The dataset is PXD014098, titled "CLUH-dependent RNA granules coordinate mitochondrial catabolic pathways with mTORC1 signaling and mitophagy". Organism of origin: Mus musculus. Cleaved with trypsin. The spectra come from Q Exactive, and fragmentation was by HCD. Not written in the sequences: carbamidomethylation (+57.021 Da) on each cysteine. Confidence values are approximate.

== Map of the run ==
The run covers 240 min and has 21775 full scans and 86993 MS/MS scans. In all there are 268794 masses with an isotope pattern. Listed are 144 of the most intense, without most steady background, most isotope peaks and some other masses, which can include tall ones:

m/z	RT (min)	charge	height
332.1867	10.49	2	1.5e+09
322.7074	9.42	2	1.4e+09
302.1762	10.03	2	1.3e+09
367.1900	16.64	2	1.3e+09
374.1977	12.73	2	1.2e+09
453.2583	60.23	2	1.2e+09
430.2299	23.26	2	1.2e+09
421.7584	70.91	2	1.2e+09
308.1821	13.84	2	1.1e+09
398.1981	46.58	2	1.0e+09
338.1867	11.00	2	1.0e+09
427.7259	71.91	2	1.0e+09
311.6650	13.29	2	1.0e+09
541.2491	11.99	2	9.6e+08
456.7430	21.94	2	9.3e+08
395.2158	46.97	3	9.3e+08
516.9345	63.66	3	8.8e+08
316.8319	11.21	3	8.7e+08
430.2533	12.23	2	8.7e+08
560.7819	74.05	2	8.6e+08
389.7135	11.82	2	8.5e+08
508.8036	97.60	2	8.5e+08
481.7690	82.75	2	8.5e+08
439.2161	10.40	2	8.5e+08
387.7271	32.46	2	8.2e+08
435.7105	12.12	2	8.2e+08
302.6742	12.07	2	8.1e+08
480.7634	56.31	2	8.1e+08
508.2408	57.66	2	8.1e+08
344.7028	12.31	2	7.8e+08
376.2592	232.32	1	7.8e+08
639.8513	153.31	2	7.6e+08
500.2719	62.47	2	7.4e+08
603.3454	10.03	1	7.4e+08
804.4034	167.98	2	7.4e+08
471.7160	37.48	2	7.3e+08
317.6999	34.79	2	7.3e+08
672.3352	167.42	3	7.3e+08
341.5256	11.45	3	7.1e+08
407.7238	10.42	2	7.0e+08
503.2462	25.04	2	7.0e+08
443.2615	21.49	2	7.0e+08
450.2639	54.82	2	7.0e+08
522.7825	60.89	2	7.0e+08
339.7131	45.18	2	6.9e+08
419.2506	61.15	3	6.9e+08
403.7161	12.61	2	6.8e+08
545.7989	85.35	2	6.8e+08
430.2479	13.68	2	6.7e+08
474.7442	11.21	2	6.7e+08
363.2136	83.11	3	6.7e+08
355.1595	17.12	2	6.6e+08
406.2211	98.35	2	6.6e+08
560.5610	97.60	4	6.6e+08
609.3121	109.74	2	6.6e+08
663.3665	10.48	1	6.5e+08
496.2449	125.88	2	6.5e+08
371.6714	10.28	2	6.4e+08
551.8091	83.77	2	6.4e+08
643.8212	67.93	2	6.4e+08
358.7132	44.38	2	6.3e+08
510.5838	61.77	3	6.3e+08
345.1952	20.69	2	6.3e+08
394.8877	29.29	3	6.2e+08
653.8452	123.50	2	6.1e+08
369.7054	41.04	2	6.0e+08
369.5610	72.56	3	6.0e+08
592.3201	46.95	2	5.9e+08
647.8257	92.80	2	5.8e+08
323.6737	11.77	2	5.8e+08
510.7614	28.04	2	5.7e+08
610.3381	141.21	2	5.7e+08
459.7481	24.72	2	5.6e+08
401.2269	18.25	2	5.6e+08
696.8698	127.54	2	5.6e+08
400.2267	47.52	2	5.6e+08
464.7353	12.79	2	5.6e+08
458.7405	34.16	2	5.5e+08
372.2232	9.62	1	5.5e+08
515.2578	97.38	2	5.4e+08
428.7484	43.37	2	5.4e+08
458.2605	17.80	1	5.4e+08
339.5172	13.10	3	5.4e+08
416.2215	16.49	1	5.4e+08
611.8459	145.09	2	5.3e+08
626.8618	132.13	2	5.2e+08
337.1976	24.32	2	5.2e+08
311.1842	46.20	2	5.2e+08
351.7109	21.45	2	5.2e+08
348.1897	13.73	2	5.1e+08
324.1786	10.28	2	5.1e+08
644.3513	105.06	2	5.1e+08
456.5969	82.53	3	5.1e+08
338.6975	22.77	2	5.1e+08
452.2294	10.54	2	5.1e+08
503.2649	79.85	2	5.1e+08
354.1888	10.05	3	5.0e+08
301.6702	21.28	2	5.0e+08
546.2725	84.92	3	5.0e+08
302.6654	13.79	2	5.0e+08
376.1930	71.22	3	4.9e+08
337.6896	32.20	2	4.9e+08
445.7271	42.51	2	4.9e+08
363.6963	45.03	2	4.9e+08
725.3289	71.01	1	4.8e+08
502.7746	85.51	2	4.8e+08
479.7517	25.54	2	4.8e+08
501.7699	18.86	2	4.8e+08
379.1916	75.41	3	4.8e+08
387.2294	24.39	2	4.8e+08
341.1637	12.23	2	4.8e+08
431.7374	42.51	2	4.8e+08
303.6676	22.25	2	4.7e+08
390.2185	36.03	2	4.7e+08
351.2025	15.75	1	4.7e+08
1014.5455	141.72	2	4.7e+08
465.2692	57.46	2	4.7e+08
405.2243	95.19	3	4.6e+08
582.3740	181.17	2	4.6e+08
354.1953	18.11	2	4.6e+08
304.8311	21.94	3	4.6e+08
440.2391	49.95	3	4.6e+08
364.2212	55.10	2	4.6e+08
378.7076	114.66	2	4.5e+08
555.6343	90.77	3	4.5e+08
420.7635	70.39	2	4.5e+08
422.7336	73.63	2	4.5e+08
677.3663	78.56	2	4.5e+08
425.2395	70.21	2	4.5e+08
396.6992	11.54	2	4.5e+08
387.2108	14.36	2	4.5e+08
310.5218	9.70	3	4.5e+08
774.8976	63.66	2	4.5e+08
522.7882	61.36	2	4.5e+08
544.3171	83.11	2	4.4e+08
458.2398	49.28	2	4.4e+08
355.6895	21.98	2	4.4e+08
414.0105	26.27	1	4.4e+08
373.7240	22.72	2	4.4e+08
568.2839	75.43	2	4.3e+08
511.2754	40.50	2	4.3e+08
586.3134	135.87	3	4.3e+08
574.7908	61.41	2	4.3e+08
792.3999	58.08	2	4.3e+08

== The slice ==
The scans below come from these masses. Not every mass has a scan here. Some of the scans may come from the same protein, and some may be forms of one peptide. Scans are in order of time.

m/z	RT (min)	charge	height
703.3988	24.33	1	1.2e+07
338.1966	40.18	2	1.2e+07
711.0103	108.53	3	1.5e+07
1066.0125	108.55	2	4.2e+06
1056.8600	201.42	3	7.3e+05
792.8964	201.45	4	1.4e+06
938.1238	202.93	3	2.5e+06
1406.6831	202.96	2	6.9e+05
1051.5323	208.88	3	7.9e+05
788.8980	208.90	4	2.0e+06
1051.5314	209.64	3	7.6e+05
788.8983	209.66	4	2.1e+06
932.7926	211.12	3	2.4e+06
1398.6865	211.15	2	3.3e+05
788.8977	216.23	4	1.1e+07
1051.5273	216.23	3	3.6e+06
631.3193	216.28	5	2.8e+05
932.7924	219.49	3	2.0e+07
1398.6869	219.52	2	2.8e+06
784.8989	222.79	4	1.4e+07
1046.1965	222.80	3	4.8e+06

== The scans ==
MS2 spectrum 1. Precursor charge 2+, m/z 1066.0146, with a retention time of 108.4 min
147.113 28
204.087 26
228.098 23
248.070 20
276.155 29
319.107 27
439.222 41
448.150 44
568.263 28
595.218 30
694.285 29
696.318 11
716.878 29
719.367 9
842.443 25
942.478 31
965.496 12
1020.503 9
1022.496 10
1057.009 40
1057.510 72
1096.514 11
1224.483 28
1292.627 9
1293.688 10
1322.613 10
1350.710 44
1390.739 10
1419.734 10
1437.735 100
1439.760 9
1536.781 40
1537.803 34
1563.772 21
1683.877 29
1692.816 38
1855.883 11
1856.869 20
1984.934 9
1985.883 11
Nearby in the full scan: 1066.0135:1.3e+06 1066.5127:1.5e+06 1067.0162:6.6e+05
Possible identities:
#1 SCAEFVSGSQLRIQEYEK (prob. 99%)
Fragment assignments: y12 at 1437.74, prec-NH3++ at 1057.51, y11 at 1350.71, b4 at 448.15, y3 at 439.22, prec-H2O++ at 1057.01, y13 at 1536.78, b15 at 1692.82, y16++ at 942.48, b5 at 595.22, y2 at 276.16, y14 at 1683.88, b6 at 694.29, y4 at 568.26, y1 at 147.11, b3 at 319.11, y14++ at 842.44, b14 at 1563.77, b2 at 248.07, y7 at 965.50, b16 at 1855.88, y5 at 696.32, y17++ at 1022.50, y10 at 1293.69, y12-H2O at 1419.73, b12 at 1322.61, b17 at 1984.93, y12++ at 719.37

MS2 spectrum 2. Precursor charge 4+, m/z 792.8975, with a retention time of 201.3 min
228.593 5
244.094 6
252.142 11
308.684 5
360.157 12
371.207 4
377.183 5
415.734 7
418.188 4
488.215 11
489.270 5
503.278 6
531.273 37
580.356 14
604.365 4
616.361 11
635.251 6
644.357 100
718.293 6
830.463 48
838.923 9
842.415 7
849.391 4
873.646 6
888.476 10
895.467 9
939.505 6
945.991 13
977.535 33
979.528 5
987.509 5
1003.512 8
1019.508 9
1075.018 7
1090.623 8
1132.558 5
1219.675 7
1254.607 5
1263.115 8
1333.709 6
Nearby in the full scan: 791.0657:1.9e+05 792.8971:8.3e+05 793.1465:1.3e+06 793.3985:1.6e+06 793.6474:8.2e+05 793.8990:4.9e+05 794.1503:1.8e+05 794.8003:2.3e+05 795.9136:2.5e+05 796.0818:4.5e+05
Possible identities:
#1 M(+15.99)RNIIPFDQM(+15.99)TIDDLNEIFPETKLDK (prob. 99%)
Fragment assignments: b5 at 644.36, y7 at 830.46, b4 at 531.27, y8 at 977.54, b5-CH4SO at 580.36, y16++ at 945.99, int PFD at 360.16, a5 at 616.36, int PFDQ at 488.22, b7 at 888.48, y15++ at 895.47, y17++ at 1019.51, y14++ at 838.92, b8 at 1003.51, y9 at 1090.62, y21++ at 1263.12, y10 at 1219.68, y7++ at 415.73, y21+++ at 842.42, y18-NH3++ at 1075.02, int PFDQM(+15.99) at 635.25, int DQ at 244.09, b8-CH4SO at 939.51, a4 at 503.28, y11 at 1333.71, y8++ at 489.27, y17-CH4SO++ at 987.51, y21-NH3++ at 1254.61, b6++ at 371.21, b3 at 418.19, y5 at 604.37

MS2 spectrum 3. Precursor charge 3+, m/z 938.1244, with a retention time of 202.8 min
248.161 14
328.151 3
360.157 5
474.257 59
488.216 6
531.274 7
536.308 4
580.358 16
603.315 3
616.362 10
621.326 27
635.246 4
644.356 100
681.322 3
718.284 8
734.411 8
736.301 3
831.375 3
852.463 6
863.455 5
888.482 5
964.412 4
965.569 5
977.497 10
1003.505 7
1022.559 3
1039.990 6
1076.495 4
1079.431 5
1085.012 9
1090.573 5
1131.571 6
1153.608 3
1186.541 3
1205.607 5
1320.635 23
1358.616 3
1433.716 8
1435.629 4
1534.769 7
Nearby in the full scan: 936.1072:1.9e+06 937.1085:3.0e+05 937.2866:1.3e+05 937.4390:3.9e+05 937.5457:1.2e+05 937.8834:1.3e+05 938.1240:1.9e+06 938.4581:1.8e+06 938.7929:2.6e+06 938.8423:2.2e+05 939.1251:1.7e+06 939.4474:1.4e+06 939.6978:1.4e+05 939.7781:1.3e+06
Relative to scan 2, the neutral mass is about 356.21 Da lighter. Shared peaks include scan 2's b4, b5, b7 and b8. Shifted by that mass: that scan's y5 to 248.16 (y2 here), y7 to 474.26 (y4 here), y8 to 621.33 (y5 here), y9 to 734.41 (y6 here), y10 to 863.46 (y7 here).
Possible identities:
#1 M(+15.99)RNIIPFDQM(+15.99)TIDDLNEIFPETK (prob. 99%)
Fragment assignments: b5 at 644.36, y4 at 474.26, y5 at 621.33, y11 at 1320.64, b5-CH4SO at 580.36, y2 at 248.16, y8 at 977.50, a5 at 616.36, y18++ at 1085.01, y6 at 734.41, y12 at 1433.72, y13 at 1534.77, b4 at 531.27, b8 at 1003.51, int PFDQ at 488.22, b9 at 1131.57, b17++ at 1039.99, y10 at 1205.61, y9 at 1090.57, b7 at 888.48, int PFD at 360.16, y7 at 863.46, y18-NH3++ at 1076.50, b11-H2O++ at 681.32, int PET at 328.15, int PFDQM(+15.99)T at 736.30, y10++ at 603.32

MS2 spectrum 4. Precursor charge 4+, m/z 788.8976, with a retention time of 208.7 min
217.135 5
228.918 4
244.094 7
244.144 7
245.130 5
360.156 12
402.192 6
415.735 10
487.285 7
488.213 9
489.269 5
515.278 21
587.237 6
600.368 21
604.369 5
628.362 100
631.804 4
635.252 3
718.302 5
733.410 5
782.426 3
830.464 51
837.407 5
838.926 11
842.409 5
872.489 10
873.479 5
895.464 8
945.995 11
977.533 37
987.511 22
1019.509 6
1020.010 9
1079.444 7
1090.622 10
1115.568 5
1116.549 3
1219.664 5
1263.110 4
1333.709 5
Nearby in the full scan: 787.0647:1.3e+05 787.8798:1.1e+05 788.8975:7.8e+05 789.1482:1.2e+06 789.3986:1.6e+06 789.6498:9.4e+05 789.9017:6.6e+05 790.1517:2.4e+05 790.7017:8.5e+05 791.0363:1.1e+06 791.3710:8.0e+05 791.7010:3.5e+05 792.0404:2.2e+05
Against scan 2, the neutral mass is about 16.00 Da lighter. Shared peaks include scan 2's y10, y11, y14++, y15++, y16++, y17++, y21++ and y21+++. Shifted by that mass: scan 2's b3 to 402.19, b4 to 515.28, b5 to 628.36, b7 to 872.49, b8 to 987.51.
Possible identities:
#1 MRNIIPFDQM(+15.99)TIDDLNEIFPETKLDK (prob. 99%)
Fragment assignments: b5 at 628.36, y7 at 830.46, y8 at 977.53, b8 at 987.51, b4 at 515.28, a5 at 600.37, int PFD at 360.16, y16++ at 946.00, y14++ at 838.93, y7++ at 415.74, y9 at 1090.62, b7 at 872.49, y17++ M+1 at 1020.01, int PFDQ at 488.21, y15++ at 895.46, a4 at 487.29, int DQ at 244.09, y17++ at 1019.51, b3 at 402.19, b9 at 1115.57, y8++ at 489.27, int PF-CO at 217.14, y6 at 733.41, y11 at 1333.71, int PF at 245.13, y5 at 604.37, y10 at 1219.66, y21+++ at 842.41, b10++ at 631.80, y21++ at 1263.11, int PFDQM(+15.99) at 635.25

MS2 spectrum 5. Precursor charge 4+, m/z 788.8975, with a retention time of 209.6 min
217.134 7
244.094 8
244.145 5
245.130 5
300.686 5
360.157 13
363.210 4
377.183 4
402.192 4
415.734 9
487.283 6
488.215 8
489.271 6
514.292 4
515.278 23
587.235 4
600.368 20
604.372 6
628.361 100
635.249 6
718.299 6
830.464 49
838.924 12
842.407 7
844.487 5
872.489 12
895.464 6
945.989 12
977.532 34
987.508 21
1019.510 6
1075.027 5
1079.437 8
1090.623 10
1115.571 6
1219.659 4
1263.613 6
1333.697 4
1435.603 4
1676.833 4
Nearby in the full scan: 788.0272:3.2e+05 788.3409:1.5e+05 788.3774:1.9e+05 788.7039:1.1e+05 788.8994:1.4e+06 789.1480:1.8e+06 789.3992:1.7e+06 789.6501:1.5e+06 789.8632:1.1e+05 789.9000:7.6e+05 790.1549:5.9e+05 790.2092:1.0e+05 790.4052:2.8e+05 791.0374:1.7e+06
Same precursor as scan 4. Recurring here: scan 4's y9, y10, y11, y14++, y15++, y16++, y17++ and y21+++.
Possible identities:
#1 MRNIIPFDQM(+15.99)TIDDLNEIFPETKLDK (prob. 99%)
Fragment assignments: b5 at 628.36, y7 at 830.46, y8 at 977.53, b4 at 515.28, b8 at 987.51, a5 at 600.37, int PFD at 360.16, y14++ at 838.92, y16++ at 945.99, b7 at 872.49, y9 at 1090.62, y7++ at 415.73, int PFDQ at 488.22, int DQ at 244.09, y21+++ at 842.41, int PF-CO at 217.13, b9 at 1115.57, y5 at 604.37, y17++ at 1019.51, y15++ at 895.46, a4 at 487.28, int PFDQM(+15.99) at 635.25, y8++ at 489.27, y18-NH3++ at 1075.03, int PF at 245.13, a7 at 844.49, y11 at 1333.70, y10 at 1219.66, b3 at 402.19, b6++ at 363.21, y14 at 1676.83

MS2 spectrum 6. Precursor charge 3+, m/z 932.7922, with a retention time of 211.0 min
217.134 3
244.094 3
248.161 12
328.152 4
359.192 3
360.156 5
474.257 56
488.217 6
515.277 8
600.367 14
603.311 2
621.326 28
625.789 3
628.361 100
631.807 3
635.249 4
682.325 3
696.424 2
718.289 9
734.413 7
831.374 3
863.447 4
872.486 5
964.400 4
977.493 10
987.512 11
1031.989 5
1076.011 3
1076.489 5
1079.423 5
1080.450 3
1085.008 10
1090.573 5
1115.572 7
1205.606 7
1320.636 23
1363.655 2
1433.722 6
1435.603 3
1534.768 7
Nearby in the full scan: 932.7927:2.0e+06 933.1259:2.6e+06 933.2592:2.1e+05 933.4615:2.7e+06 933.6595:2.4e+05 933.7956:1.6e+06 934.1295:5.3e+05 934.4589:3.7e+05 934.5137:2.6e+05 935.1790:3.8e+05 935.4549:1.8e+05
Against scan 3, this peptide measures about 16.00 Da lighter. The peaks in common include that scan's y8, y9, y10, y10++, y11, y12, y13 and y18++. Moved by the same mass: scan 3's b4 to 515.28, b5 to 628.36, b7 to 872.49, b8 to 987.51, b9 to 1115.57.
Possible identities:
#1 MRNIIPFDQM(+15.99)TIDDLNEIFPETK (prob. 99%)
Fragment assignments: b5 at 628.36, y4 at 474.26, y5 at 621.33, y11 at 1320.64, a5 at 600.37, y2 at 248.16, b8 at 987.51, y18++ at 1085.01, y8 at 977.49, b4 at 515.28, y6 at 734.41, y10 at 1205.61, b9 at 1115.57, y13 at 1534.77, y12 at 1433.72, int PFDQ at 488.22, b7 at 872.49, y18-NH3++ at 1076.49, y9 at 1090.57, b17++ at 1031.99, int PFD at 360.16, int PFDQM(+15.99) at 635.25, y7 at 863.45, int PET at 328.15, b10++ at 631.81, y18-H2O++ at 1076.01, b11++ at 682.33, int DQ at 244.09, y3-H2O at 359.19, y10++ at 603.31, b11 at 1363.66

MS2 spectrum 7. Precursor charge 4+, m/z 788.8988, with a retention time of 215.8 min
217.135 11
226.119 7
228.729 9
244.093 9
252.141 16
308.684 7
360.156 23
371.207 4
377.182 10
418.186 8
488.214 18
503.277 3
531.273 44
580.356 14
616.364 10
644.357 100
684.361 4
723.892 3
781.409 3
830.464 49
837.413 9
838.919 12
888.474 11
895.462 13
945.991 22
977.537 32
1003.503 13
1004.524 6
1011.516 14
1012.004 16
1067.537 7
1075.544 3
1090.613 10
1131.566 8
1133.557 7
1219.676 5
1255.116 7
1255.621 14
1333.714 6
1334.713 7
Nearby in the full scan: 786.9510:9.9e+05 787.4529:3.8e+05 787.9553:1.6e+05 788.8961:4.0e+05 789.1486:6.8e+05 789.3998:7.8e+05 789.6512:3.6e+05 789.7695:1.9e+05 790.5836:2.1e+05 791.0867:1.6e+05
The same precursor as scan 4, but 7 min later. A modification may sit on another residue here, which would move the fragments between the two sites. The peaks in common include scan 4's y7, y8, y9, y10, y11, y14++, y15++ and y16++.
Possible identities:
#1 M(+15.99)RNIIPFDQMTIDDLNEIFPETKLDK (prob. 99%)
Fragment assignments: b5 at 644.36, y7 at 830.46, b4 at 531.27, y8 at 977.54, int PFD at 360.16, y16++ at 945.99, int PFDQ at 488.21, y17++ at 1011.52, y21++ M+1 at 1255.62, b5-CH4SO at 580.36, b8 at 1003.50, y15++ at 895.46, y14++ at 838.92, b7 at 888.47, a5 at 616.36, y9 at 1090.61, int DQ at 244.09, b9 at 1131.57, b3 at 418.19, y11 M+1 at 1334.71, y21++ at 1255.12, y11 at 1333.71, y10 at 1219.68, b6++ at 371.21, int PETKLD at 684.36, a4 at 503.28, y13++ at 781.41, y18++ at 1075.54, y12++ at 723.89

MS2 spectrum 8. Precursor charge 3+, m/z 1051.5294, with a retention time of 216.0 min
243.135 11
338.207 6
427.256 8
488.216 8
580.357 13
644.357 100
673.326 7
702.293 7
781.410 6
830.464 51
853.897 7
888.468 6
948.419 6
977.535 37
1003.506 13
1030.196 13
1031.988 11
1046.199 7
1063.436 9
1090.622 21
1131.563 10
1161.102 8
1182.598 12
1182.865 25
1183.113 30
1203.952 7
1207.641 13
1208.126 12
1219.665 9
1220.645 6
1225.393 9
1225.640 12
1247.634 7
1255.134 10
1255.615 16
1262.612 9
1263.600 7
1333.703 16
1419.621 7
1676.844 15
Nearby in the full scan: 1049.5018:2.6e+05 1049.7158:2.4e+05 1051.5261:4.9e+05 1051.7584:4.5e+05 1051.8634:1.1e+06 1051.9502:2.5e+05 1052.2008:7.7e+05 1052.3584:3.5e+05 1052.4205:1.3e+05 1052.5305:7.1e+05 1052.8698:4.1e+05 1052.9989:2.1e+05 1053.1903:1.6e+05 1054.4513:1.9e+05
Same neutral mass as scan 7, at another charge and at about the same time. Shared peaks include scan 7's b8, b9, y7, y8, y9, y10, y11 and y13++.
Possible identities:
#1 M(+15.99)RNIIPFDQMTIDDLNEIFPETKLDK (prob. 99%)
Fragment assignments: b5 at 644.36, y7 at 830.46, y8 at 977.54, y9 at 1090.62, y11 at 1333.70, y14 at 1676.84, b5-CH4SO at 580.36, prec-CH4SO+++ at 1030.20, b8 at 1003.51, b17++ at 1031.99, int EI at 243.14, b9 at 1131.56, y10 at 1219.67, b10 at 1262.61, int PFDQ at 488.22, b14++ at 853.90, b11-H2O++ at 673.33, y13++ at 781.41

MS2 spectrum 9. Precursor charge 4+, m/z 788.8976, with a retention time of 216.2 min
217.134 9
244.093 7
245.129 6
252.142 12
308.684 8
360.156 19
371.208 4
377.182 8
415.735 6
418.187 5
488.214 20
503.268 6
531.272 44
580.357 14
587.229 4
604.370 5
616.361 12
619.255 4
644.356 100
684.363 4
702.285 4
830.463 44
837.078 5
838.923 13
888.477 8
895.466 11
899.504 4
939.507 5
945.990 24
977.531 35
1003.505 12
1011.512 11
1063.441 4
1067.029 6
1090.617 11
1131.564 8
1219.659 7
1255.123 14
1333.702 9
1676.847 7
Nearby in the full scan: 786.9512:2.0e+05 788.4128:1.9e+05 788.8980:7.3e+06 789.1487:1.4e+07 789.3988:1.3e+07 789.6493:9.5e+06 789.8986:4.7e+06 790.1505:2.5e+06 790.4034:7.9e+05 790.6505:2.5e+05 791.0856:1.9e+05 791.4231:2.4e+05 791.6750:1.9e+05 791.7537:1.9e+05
Same precursor as scan 4, but 7 min later. A modification may sit on another residue here, which would move the fragments between the two sites. The peaks in common include that scan's y7++, y8, y9, y10, y11, y14++, y15++ and y16++.
Possible identities:
#1 M(+15.99)RNIIPFDQMTIDDLNEIFPETKLDK (prob. 99%)
Fragment assignments: b5 at 644.36, y7 at 830.46, b4 at 531.27, y8 at 977.53, y16++ at 945.99, int PFDQ at 488.21, int PFD at 360.16, y21++ at 1255.12, b5-CH4SO at 580.36, y14++ at 838.92, b8 at 1003.51, a5 at 616.36, y9 at 1090.62, y17++ at 1011.51, y15++ at 895.47, y11 at 1333.70, int PF-CO at 217.13, b7 at 888.48, b9 at 1131.56, int DQ at 244.09, y14 at 1676.85, y10 at 1219.66, int PF at 245.13, y7++ at 415.74, y18-NH3++ at 1067.03, b3 at 418.19, y5 at 604.37, y21+++ at 837.08, b8-CH4SO at 939.51, b6++ at 371.21, int PFDQM at 619.26

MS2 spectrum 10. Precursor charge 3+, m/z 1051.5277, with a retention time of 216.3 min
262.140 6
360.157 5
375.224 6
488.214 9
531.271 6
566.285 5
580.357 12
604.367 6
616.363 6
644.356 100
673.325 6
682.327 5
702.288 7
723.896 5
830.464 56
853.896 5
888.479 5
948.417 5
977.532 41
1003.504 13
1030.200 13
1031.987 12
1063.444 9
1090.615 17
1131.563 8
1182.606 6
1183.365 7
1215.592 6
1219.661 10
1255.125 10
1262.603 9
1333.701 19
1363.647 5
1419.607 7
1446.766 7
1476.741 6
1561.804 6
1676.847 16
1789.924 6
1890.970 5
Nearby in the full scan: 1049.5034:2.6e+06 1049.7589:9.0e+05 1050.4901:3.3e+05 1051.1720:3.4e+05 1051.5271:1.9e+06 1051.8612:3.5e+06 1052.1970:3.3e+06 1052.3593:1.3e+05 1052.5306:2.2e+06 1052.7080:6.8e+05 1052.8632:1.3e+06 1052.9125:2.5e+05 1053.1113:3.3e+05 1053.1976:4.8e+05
The same neutral mass as scan 4, in a different charge state, but 8 min later. A modification may sit on another residue here, which would move the fragments between the two sites. Shared peaks include scan 4's y5, y7, y8, y9, y10 and y11.
Possible identities:
#1 M(+15.99)RNIIPFDQMTIDDLNEIFPETKLDK (prob. 99%)
Fragment assignments: b5 at 644.36, y7 at 830.46, y8 at 977.53, y11 at 1333.70, y9 at 1090.62, y14 at 1676.85, b8 at 1003.50, prec-CH4SO+++ at 1030.20, b17++ at 1031.99, b5-CH4SO at 580.36, y10 at 1219.66, int PFDQ at 488.21, b10 at 1262.60, b9 at 1131.56, y13 at 1561.80, b4 at 531.27, y15 at 1789.92, y3 at 375.22, y2 at 262.14, b12 at 1476.74, y5 at 604.37, a5 at 616.36, b11-H2O++ at 673.33, y16 at 1890.97, int PFD at 360.16, y12++ at 723.90, b9++ at 566.29, b11 at 1363.65, b14++ at 853.90, b7 at 888.48, b11++ at 682.33

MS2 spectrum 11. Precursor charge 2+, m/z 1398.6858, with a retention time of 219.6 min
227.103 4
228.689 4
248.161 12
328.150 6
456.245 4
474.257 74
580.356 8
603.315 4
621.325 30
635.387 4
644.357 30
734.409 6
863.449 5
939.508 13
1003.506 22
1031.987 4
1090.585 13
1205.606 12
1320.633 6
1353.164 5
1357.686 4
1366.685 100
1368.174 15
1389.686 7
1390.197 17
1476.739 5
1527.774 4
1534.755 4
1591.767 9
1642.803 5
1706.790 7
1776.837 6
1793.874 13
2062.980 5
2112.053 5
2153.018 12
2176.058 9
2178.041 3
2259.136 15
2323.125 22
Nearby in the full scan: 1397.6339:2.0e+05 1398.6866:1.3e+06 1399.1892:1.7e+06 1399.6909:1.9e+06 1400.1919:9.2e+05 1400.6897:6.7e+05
The same neutral mass as scan 6, at another charge, but 9 min later. A modification may sit on another residue here, which would move the fragments between the two sites. Recurring here: that scan's y4, y5, y6, y7, y9, y10, y11 and y13.
Possible identities:
#1 M(+15.99)RNIIPFDQMTIDDLNEIFPETK (prob. 99%)
Fragment assignments: prec-CH4SO++ at 1366.69, y4 at 474.26, y5 at 621.33, b5 at 644.36, b8 at 1003.51, b19 at 2323.13, prec-H2O++ M+1 at 1390.20, b8-CH4SO at 939.51, y9 at 1090.59, y15 at 1793.87, y2 at 248.16, y18 at 2153.02, y10 at 1205.61, b18 at 2176.06, b13 at 1591.77, b5-CH4SO at 580.36, b14 at 1706.79, prec-H2O++ at 1389.69, y11 at 1320.63, y6 at 734.41, int PET at 328.15, y15-NH3 at 1776.84, b18-CH4SO at 2112.05, b17 at 2062.98, b14-CH4SO at 1642.80, b12 at 1476.74, y7 at 863.45, y4-H2O at 456.25, b13-CH4SO at 1527.77, y5-H2O at 603.32, b17++ at 1031.99, int PE at 227.10, y13 at 1534.76

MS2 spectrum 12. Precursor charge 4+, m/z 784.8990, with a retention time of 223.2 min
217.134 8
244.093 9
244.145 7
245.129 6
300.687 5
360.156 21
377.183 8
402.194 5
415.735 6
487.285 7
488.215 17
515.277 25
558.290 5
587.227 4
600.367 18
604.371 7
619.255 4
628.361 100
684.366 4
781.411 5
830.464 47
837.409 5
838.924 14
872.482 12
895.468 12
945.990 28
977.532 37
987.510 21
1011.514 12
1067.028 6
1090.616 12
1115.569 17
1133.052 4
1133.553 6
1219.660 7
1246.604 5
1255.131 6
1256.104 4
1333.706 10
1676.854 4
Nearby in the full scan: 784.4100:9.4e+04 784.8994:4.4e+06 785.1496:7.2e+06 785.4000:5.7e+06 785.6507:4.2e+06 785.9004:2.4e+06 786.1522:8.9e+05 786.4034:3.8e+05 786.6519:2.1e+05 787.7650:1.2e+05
Against scan 5, the neutral mass is about 15.99 Da lighter. Shared peaks include that scan's y8, y9, y10, y11, y14, y14++, y15++ and y16++. Shifted by that mass, divided by the ion's charge: that scan's y17++ to 1011.51.
Possible identities:
#1 MRNIIPFDQMTIDDLNEIFPETKLDK (prob. 99%)
Fragment assignments: b5 at 628.36, y7 at 830.46, y8 at 977.53, y16++ at 945.99, b4 at 515.28, int PFD at 360.16, b8 at 987.51, a5 at 600.37, b9 at 1115.57, int PFDQ at 488.22, y14++ at 838.92, y15++ at 895.47, y17++ at 1011.51, y9 at 1090.62, b7 at 872.48, y11 at 1333.71, int DQ at 244.09, int PF-CO at 217.13, y10 at 1219.66, a4 at 487.29, y5 at 604.37, y19++ M+1 at 1133.55, int PF at 245.13, y18-NH3++ at 1067.03, y7++ at 415.74, b3 at 402.19, y13++ at 781.41, b10 at 1246.60, b9++ at 558.29, int PFDQM at 619.26, y14 at 1676.85, y19++ at 1133.05

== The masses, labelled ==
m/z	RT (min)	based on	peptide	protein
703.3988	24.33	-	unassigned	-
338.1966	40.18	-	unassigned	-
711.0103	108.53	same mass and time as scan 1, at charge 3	SCAEFVSGSQLRIQEYEK	Atp5pd
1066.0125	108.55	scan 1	SCAEFVSGSQLRIQEYEK	Atp5pd
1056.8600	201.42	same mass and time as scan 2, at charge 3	M(+15.99)RNIIPFDQM(+15.99)TIDDLNEIFPETKLDK	Atp5pd
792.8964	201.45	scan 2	M(+15.99)RNIIPFDQM(+15.99)TIDDLNEIFPETKLDK	Atp5pd
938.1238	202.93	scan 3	M(+15.99)RNIIPFDQM(+15.99)TIDDLNEIFPETK	Atp5pd
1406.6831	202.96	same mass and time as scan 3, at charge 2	M(+15.99)RNIIPFDQM(+15.99)TIDDLNEIFPETK	Atp5pd
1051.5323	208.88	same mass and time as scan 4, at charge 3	MRNIIPFDQM(+15.99)TIDDLNEIFPETKLDK	Atp5pd
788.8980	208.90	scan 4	MRNIIPFDQM(+15.99)TIDDLNEIFPETKLDK	Atp5pd
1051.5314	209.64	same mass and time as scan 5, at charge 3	MRNIIPFDQM(+15.99)TIDDLNEIFPETKLDK	Atp5pd
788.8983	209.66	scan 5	MRNIIPFDQM(+15.99)TIDDLNEIFPETKLDK	Atp5pd
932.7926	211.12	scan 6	MRNIIPFDQM(+15.99)TIDDLNEIFPETK	Atp5pd
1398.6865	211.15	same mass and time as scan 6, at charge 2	MRNIIPFDQM(+15.99)TIDDLNEIFPETK	Atp5pd
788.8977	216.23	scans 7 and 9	M(+15.99)RNIIPFDQMTIDDLNEIFPETKLDK	Atp5pd
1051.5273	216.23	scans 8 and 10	M(+15.99)RNIIPFDQMTIDDLNEIFPETKLDK	Atp5pd
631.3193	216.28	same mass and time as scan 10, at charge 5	M(+15.99)RNIIPFDQMTIDDLNEIFPETKLDK	Atp5pd
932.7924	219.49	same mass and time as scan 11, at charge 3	M(+15.99)RNIIPFDQMTIDDLNEIFPETK	Atp5pd
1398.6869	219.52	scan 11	M(+15.99)RNIIPFDQMTIDDLNEIFPETK	Atp5pd
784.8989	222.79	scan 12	MRNIIPFDQMTIDDLNEIFPETKLDK	Atp5pd
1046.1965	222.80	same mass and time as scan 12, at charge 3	MRNIIPFDQMTIDDLNEIFPETKLDK	Atp5pd

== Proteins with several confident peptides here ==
- Scans 1, 2, 3, 4, 5, 6, 7, 8, 9, 10, 11 and 12: 3 peptides of ATP synthase peripheral stalk subunit d, mitochondrial (Atp5pd, Q9DCX2). These scans cover residues 100-117 and 122-147 of its 161 residues.